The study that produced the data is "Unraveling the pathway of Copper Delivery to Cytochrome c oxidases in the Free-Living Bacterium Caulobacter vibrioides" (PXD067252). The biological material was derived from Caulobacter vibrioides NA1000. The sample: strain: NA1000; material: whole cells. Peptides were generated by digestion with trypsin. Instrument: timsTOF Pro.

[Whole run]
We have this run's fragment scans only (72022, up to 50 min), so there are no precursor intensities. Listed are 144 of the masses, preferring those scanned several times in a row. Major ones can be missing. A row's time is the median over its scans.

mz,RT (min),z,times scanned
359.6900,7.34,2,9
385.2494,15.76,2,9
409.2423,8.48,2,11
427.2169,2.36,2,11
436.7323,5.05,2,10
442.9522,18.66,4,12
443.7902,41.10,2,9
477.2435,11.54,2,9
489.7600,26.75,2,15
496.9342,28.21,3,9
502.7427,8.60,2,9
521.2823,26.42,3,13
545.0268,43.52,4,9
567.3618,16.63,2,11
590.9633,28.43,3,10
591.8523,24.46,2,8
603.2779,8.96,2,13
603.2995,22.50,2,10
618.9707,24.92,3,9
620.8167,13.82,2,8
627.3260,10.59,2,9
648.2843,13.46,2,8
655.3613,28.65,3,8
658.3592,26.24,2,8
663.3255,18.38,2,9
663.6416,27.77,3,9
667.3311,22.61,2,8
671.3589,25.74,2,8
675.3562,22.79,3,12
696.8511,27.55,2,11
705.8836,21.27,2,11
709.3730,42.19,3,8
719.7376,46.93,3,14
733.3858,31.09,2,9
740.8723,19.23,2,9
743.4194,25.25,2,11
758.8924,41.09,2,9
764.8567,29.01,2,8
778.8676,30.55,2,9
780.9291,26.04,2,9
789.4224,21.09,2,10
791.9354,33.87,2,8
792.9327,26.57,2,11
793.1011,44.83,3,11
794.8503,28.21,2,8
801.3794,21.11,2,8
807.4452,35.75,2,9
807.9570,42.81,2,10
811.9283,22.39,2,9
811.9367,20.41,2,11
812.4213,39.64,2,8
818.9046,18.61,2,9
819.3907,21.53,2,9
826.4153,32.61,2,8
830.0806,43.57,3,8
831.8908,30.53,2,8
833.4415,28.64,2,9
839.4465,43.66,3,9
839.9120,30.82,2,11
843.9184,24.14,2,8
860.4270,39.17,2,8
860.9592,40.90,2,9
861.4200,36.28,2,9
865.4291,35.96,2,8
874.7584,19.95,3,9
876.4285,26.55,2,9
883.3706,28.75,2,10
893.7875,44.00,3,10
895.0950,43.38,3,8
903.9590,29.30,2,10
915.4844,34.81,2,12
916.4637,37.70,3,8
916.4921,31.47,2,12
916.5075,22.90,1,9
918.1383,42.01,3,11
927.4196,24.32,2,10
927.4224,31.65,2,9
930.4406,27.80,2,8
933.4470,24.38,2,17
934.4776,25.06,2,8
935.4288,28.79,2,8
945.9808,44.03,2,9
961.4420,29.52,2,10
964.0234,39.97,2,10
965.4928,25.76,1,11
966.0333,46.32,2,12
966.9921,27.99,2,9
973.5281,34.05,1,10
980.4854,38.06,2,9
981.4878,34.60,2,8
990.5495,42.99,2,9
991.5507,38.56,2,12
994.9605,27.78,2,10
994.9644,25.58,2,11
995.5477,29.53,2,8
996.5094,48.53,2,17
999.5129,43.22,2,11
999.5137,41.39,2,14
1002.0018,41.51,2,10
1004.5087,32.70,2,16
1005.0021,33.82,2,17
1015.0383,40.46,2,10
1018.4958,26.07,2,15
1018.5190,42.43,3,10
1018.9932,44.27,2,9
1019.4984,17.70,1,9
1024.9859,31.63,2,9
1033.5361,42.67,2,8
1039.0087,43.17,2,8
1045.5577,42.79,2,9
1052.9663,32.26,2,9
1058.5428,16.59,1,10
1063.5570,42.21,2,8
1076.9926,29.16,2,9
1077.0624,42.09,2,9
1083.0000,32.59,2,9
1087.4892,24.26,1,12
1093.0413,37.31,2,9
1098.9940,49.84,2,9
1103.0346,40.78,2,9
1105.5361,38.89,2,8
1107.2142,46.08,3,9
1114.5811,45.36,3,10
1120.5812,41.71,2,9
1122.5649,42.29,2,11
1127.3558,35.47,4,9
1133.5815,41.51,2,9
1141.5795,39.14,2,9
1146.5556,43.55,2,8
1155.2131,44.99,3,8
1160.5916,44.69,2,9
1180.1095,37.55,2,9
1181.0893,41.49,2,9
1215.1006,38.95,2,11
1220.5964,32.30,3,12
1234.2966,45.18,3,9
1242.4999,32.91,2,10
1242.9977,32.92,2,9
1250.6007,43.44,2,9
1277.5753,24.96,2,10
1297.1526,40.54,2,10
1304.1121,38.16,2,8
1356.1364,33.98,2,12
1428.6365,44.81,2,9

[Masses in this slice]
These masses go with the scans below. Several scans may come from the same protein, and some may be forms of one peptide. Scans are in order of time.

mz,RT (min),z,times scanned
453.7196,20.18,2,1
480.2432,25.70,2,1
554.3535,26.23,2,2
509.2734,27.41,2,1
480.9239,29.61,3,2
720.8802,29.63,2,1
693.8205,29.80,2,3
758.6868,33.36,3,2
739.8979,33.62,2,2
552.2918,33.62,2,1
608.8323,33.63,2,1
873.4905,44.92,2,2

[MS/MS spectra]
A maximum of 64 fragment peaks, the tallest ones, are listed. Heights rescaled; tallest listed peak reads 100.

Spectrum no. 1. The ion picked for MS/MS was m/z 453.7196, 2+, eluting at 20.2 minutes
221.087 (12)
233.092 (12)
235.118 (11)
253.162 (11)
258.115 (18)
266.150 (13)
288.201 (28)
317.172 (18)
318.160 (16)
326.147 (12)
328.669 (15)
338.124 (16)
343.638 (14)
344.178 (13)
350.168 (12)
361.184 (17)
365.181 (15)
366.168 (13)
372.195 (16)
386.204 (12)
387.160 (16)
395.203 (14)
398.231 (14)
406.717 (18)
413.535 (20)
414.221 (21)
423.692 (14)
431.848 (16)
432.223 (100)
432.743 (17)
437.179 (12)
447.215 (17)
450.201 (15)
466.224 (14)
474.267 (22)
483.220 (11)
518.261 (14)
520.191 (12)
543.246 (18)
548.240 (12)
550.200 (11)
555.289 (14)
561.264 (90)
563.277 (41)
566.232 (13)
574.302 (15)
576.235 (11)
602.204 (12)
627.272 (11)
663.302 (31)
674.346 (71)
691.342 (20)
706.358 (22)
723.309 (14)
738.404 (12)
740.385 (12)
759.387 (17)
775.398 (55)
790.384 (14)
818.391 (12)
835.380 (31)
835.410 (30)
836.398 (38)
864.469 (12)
Identified fragments: 361.184 y3 +GER, 432.223 y4 +A, 561.264 y5 +E, 674.346 y6 +L, 775.398 y7 +T, 233.092 b2 +MT, 543.246 y5-H2O, 328.669 y6-H2O^2
Candidate: MTLEAGER
Confidence: 99%
From: DUF885 domain-containing protein (CCNA_03382, A0A0H3CCY9)

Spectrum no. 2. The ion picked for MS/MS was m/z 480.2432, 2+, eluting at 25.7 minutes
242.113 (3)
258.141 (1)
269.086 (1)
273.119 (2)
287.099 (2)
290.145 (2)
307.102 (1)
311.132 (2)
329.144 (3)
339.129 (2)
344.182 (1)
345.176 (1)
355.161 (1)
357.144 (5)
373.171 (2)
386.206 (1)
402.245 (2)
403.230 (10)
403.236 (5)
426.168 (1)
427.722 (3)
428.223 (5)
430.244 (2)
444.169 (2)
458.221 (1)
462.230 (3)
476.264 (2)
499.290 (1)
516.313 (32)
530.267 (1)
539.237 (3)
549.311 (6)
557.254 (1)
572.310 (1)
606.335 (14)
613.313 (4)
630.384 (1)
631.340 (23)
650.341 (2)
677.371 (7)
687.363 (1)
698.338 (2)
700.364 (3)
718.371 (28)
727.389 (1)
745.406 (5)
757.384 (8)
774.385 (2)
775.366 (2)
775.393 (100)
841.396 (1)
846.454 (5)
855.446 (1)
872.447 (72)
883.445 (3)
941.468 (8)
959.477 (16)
Identified fragments: 290.145 y2 +DR, 403.230 y3 +L, 516.313 y4 +L, 631.340 y5 +D, 718.371 y6 +S, 775.393 y7 +G, 872.447 y8 +P, 242.113 b3 +SPG, 329.144 b4 +S, 444.169 b5 +D, 557.254 b6 +L, 273.119 y2-NH3, 386.206 y3-NH3, 499.290 y4-NH3, 700.364 y6-H2O, 757.384 y7-H2O, 427.722 y8-H2O^2, 311.132 b4-H2O, 959.477 prec, 373.171 int(GSDL)
Candidate: SPGSDLLDR
Confidence: 99%
From: DUF885 domain-containing protein (CCNA_03382, A0A0H3CCY9)

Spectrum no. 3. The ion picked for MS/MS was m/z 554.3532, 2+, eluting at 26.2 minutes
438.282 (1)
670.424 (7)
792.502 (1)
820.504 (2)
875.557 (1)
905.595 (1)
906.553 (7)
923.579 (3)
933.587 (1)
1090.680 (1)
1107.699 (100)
Identified fragments: 670.424 y6, 923.579 y8 +PR, 438.282 b4, 820.504 b8, 933.587 b9 +L, 906.553 y8-NH3, 905.595 a9, 1107.699 prec
Candidate: LAPRPVSVLR
Confidence: 90%
From: DUF885 domain-containing protein (CCNA_03382, A0A0H3CCY9)

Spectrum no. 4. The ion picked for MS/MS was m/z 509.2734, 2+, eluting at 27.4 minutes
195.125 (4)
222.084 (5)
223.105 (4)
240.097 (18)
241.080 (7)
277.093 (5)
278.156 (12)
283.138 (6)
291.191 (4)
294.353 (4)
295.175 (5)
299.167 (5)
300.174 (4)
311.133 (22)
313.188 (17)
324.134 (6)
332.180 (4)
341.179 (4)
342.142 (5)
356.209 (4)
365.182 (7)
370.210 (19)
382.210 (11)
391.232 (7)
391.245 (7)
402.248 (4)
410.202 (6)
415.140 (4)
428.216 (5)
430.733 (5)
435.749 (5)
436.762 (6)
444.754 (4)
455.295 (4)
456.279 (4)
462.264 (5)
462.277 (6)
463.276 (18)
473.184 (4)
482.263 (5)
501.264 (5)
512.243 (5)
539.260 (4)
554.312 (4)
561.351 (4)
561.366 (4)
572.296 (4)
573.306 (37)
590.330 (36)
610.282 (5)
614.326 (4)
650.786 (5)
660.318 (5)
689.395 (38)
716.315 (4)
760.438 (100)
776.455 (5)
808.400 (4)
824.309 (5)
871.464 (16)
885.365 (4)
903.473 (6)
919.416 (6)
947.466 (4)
Identified fragments: 278.156 y2 +MK, 391.232 y3 +L, 462.277 y4 +A, 590.330 y5 +Q, 689.395 y6 +V, 760.438 y7 +A, 444.754 y8^2 +Q, 428.216 b4, 573.306 y5-NH3, 871.464 y8-NH3, 240.097 b2-H2O, 241.080 b2-NH3, 311.133 b3-H2O, 410.202 b4-H2O, 610.282 b6-NH3, 313.188 int(QAL), 370.210 int(AVQA)
Candidate: EQAVQALMK
Confidence: 99%
From: DUF885 domain-containing protein (CCNA_03382, A0A0H3CCY9)

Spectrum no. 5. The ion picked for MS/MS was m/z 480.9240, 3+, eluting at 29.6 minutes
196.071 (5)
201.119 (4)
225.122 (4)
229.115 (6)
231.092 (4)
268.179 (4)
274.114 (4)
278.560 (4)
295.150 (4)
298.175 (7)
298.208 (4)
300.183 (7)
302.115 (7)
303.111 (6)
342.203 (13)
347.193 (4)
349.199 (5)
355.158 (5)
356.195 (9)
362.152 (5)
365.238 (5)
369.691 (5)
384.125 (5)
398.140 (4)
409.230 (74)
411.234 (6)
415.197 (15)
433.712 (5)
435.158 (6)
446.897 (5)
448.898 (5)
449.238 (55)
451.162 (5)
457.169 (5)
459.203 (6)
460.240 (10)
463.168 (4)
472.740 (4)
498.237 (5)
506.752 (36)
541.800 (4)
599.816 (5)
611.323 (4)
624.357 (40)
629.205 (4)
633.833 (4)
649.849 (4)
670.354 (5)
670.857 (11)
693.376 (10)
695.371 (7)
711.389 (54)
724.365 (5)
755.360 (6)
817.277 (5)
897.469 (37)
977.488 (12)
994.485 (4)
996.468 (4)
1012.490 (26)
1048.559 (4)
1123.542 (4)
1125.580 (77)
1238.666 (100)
Identified fragments: 409.230 y3 +PHR, 624.357 y5 +SK, 711.389 y6 +S, 356.195 y6^2, 897.469 y7 +W, 449.238 y7^2, 1012.490 y8 +D, 506.752 y8^2, 1125.580 y9 +L, 1238.666 y10 +L, 670.354 y11^2 +T, 633.833 b11^2, 295.150 y2-NH3, 693.376 y6-H2O, 347.193 y6-H2O^2, 994.485 y8-H2O, 498.237 y8-NH3^2, 611.323 y10-NH3^2, 298.175 b3-H2O, 302.115 int(DW), 342.203 int(LLD), 415.197 int(LDW)
Candidate: TTLLDWSSKPHR
Confidence: 99%
From: Lipoprotein (CCNA_03168, A0A0H3CE45)

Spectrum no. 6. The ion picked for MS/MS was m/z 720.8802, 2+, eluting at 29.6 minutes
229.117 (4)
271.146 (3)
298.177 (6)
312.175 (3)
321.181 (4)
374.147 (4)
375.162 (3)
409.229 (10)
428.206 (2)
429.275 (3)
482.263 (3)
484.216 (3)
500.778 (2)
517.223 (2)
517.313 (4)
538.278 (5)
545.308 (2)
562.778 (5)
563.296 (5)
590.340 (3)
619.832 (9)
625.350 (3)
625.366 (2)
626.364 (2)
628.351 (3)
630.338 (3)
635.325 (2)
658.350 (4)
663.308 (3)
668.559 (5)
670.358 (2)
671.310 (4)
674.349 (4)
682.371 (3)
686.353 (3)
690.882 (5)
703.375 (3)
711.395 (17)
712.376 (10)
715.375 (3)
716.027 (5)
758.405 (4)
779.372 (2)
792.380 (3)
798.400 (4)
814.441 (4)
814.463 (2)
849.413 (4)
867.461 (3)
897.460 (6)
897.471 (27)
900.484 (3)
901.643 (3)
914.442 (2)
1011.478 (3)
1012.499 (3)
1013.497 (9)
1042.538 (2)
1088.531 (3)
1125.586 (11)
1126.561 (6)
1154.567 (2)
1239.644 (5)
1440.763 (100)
The same neutral mass as scan 5, in a different charge state and at about the same time. Shared peaks include that scan's y3, y6, y7, y8, y9 and y11^2.
Identified fragments: 312.175 y2 +HR, 409.229 y3 +P, 711.395 y6 +SSK, 897.471 y7 +W, 1012.499 y8 +D, 1125.586 y9 +L, 563.296 y9^2, 619.832 y10^2 +L, 670.358 y11^2 +T, 429.275 b4, 298.177 b3-H2O, 712.376 prec-NH3^2, 1440.763 prec
Candidate: TTLLDWSSKPHR
Confidence: 99%
From: Lipoprotein (CCNA_03168, A0A0H3CE45)

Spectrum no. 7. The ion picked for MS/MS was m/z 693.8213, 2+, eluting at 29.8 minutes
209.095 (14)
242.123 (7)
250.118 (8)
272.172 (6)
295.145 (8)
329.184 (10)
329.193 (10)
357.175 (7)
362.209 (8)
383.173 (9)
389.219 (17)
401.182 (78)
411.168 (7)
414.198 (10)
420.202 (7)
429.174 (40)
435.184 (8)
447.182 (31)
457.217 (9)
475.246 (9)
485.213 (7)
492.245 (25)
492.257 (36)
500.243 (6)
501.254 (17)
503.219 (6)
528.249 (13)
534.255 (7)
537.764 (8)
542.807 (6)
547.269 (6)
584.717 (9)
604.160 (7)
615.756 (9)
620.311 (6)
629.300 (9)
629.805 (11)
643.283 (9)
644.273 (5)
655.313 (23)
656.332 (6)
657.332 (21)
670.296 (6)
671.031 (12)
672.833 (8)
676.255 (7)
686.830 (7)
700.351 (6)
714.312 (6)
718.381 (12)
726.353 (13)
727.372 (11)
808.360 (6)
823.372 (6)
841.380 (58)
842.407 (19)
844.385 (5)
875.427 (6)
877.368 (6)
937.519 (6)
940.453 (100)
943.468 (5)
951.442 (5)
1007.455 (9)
Identified fragments: 272.172 y2 +PR, 329.193 y3 +G, 492.257 y4 +Y, 655.313 y5 +Y, 726.353 y6 +A, 841.380 y7 +D, 940.453 y8 +V, 629.300 y11^2 +PGY, 447.182 b4, 823.372 y7-H2O, 209.095 b2-H2O, 429.174 b4-H2O, 528.249 b5-H2O, 643.283 b6-H2O, 714.312 b7-H2O, 877.368 b8-H2O, 435.184 int(GYVD), 629.805 y11^2 isotope
Candidate: EPGYVDAYYGPR
Confidence: 99%
From: DUF885 domain-containing protein (CCNA_03382, A0A0H3CCY9)

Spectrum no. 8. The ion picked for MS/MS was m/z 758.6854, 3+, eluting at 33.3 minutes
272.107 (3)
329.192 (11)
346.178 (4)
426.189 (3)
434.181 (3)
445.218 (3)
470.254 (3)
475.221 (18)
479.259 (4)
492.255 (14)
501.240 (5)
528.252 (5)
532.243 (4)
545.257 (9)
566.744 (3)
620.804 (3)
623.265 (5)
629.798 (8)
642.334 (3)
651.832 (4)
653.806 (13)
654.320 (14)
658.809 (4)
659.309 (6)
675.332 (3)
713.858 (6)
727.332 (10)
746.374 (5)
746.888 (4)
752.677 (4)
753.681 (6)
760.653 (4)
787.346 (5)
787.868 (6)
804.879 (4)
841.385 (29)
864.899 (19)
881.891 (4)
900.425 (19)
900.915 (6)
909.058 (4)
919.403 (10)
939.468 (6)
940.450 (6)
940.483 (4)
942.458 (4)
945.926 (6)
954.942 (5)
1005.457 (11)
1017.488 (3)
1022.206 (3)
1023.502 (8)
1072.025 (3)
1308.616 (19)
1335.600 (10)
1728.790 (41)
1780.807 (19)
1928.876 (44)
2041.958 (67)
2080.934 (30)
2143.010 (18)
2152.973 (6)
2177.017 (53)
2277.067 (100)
Against scan 7, this peptide measures about 887.41 Da heavier. The peaks in common include scan 7's y3, y4, y7 and y8.
Identified fragments: 329.192 y3 +GPR, 492.255 y4 +Y, 841.385 y7 +DAY, 940.450 y8 +V, 1728.790 y15, 864.899 y15^2, 900.425 y16^2 +A, 1928.876 y17 +E, 2041.958 y18 +L, 2143.010 y19 +T, 346.178 b3 +MTL, 475.221 b4 +E, 528.252 b5-H2O, 752.677 prec-H2O^3, 532.243 int(PGYVD)
Candidate: MTLEAGEREPGYVDAYYGPR
Confidence: 90%
From: DUF885 domain-containing protein (CCNA_03382, A0A0H3CCY9)

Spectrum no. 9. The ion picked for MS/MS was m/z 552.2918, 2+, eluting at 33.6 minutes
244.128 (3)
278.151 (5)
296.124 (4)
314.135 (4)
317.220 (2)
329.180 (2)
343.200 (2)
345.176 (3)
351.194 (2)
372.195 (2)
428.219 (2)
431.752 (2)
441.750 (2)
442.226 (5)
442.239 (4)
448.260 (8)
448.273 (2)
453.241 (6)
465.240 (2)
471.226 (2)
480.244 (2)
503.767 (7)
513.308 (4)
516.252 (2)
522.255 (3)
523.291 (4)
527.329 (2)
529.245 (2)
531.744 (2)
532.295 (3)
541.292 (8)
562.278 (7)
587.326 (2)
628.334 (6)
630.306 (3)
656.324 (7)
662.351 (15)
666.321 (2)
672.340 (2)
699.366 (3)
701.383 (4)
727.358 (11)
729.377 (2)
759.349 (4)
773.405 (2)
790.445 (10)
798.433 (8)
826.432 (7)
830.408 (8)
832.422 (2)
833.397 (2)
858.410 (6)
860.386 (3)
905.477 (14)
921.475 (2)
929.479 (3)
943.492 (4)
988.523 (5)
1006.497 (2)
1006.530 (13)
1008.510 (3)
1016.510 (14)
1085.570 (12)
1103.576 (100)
Identified fragments: 278.151 y2 +MK, 448.260 y4 +AV, 662.351 y6 +VD, 790.445 y7 +K, 905.477 y8 +D, 453.241 y8^2, 1006.530 y9 +T, 503.767 y9^2, 314.135 b3 +PTD, 442.226 b4 +K, 541.292 b5 +V, 656.324 b6 +D, 727.358 b7 +A, 826.432 b8 +V, 988.523 y9-H2O, 296.124 b3-H2O, 523.291 b5-H2O, 699.366 a7, 798.433 a8, 1103.576 prec, 345.176 int(TDK)
Candidate: PTDKVDAVMK
Confidence: 99%
From: DUF885 domain-containing protein (CCNA_03382, A0A0H3CCY9)

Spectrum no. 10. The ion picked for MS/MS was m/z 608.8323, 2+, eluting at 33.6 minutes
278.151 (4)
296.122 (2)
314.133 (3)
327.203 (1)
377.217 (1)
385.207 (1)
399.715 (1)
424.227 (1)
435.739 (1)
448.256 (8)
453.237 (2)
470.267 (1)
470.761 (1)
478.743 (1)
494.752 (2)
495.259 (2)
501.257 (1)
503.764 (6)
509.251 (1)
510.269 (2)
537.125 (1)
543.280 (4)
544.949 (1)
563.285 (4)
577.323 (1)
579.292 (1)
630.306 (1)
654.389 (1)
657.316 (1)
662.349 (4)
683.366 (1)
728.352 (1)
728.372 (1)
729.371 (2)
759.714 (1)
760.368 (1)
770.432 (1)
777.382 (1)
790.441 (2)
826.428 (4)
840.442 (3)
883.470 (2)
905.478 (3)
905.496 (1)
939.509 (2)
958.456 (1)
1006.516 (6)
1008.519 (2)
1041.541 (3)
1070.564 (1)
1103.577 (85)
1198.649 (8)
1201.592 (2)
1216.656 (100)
Against scan 9, the neutral mass is about 113.08 Da heavier. Recurring here: scan 9's y2, y4, y6, y7, y8, y8^2, y9 and y9^2. Moved by the same mass: scan 9's b5 to 654.389 (b6 here), b7 to 840.442 (b8 here), b8 to 939.509 (b9 here).
Identified fragments: 278.151 y2 +MK, 377.217 y3 +V, 448.256 y4 +A, 563.285 y5 +D, 662.349 y6 +V, 790.441 y7 +K, 905.478 y8 +D, 453.237 y8^2, 1006.516 y9 +T, 503.764 y9^2, 1103.577 y10 +P, 654.389 b6, 385.207 b7^2 +D, 840.442 b8 +A, 939.509 b9 +V, 470.267 b9^2, 1070.564 b10 +M, 494.752 y9-H2O^2, 495.259 y9-NH3^2, 543.280 y10-H2O^2, 1216.656 prec, 296.122 int(PTD-H2O), 314.133 int(PTD)
Candidate: IPTDKVDAVMK
Confidence: 99%
From: DUF885 domain-containing protein (CCNA_03382, A0A0H3CCY9)

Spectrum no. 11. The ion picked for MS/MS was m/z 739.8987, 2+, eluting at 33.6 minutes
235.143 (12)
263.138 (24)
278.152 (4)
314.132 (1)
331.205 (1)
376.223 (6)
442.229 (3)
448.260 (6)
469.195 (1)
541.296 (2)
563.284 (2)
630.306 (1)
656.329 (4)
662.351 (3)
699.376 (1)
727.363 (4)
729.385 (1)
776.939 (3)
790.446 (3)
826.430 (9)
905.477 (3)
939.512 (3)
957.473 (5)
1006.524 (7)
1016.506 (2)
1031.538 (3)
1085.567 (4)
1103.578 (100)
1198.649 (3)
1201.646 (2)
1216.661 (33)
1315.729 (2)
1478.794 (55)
Compared with scan 10, the neutral mass is about 262.13 Da heavier. Recurring here: that scan's y2, y4, y5, y6, y7, y8, y9 and y10. Moved by the same mass: that scan's b9 to 1201.646 (b11 here).
Identified fragments: 278.152 y2 +MK, 448.260 y4 +AV, 563.284 y5 +D, 662.351 y6 +V, 790.446 y7 +K, 905.477 y8 +D, 1006.524 y9 +T, 1103.578 y10 +P, 1216.661 y11 +I, 1315.729 y12 +V, 263.138 b2 +YV, 376.223 b3 +I, 1031.538 b9, 1201.646 b11 +AV, 1198.649 y11-H2O, 235.143 a2, 1478.794 prec, 314.132 int(PTD), 442.229 int(PTDK), 541.296 int(PTDKV), 656.329 int(PTDKVD)
Candidate: YVIPTDKVDAVMK
Confidence: 99%
From: DUF885 domain-containing protein (CCNA_03382, A0A0H3CCY9)

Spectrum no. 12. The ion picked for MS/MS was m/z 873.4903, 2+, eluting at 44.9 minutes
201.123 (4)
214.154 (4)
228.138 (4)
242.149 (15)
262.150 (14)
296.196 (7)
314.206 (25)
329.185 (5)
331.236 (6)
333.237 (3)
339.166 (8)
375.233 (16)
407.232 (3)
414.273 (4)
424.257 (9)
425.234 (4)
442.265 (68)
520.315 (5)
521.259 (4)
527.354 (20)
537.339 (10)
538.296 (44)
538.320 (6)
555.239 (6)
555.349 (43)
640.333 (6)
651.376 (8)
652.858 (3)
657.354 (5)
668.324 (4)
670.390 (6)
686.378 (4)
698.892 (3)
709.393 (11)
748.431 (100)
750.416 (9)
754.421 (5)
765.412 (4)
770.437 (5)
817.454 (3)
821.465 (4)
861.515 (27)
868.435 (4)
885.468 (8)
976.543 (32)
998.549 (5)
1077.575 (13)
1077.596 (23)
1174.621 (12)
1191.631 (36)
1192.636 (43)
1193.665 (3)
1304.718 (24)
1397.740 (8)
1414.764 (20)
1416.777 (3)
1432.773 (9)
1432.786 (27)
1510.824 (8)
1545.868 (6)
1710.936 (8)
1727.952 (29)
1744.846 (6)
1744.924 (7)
Identified fragments: 262.150 y2 +SR, 375.233 y3 +I, 538.296 y4 +Y, 651.376 y5 +I, 748.431 y6 +P, 861.515 y7 +L, 976.543 y8 +D, 1077.596 y9 +T, 1191.631 y10 +N, 1304.718 y11 +I, 652.858 y11^2, 1432.786 y12 +Q, 1545.868 y13 +I, 201.123 b2 +SL, 314.206 b3 +I, 442.265 b4 +Q, 555.349 b5 +I, 770.437 b7 +NT, 885.468 b8 +D, 998.549 b9 +L, 1174.621 y10-NH3, 1414.764 y12-H2O, 821.465 y14-NH3^2, 296.196 b3-H2O, 424.257 b4-H2O, 425.234 b4-NH3, 537.339 b5-H2O, 538.320 b5-NH3, 868.435 b8-NH3, 414.273 a4, 527.354 a5, 214.154 int(IQ-CO), 242.149 int(IQ), 1192.636 y10 isotope
Candidate: SLIQINTDLPIYISR
Confidence: 99%
From: DUF885 domain-containing protein (CCNA_03382, A0A0H3CCY9)

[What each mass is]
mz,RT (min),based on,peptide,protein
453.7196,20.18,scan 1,MTLEAGER,DUF885 domain-containing protein (A0A0H3CCY9)
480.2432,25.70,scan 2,SPGSDLLDR,DUF885 domain-containing protein (A0A0H3CCY9)
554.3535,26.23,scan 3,LAPRPVSVLR,DUF885 domain-containing protein (A0A0H3CCY9)
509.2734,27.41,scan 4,EQAVQALMK,DUF885 domain-containing protein (A0A0H3CCY9)
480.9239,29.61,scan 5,TTLLDWSSKPHR,Lipoprotein (A0A0H3CE45)
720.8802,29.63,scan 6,TTLLDWSSKPHR,Lipoprotein (A0A0H3CE45)
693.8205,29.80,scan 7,EPGYVDAYYGPR,DUF885 domain-containing protein (A0A0H3CCY9)
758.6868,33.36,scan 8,MTLEAGEREPGYVDAYYGPR,DUF885 domain-containing protein (A0A0H3CCY9)
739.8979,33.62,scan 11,YVIPTDKVDAVMK,DUF885 domain-containing protein (A0A0H3CCY9)
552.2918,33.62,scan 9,PTDKVDAVMK,DUF885 domain-containing protein (A0A0H3CCY9)
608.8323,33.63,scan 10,IPTDKVDAVMK,DUF885 domain-containing protein (A0A0H3CCY9)
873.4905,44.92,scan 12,SLIQINTDLPIYISR,DUF885 domain-containing protein (A0A0H3CCY9)

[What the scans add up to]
- Scans 1, 2, 3, 4, 7, 8, 9, 10, 11 and 12: 10 peptides of DUF885 domain-containing protein (CCNA_03382, A0A0H3CCY9). These scans cover residues 25-33, 41-60, 68-77, 175-187, 231-245 and 359-367 of its 433 residues.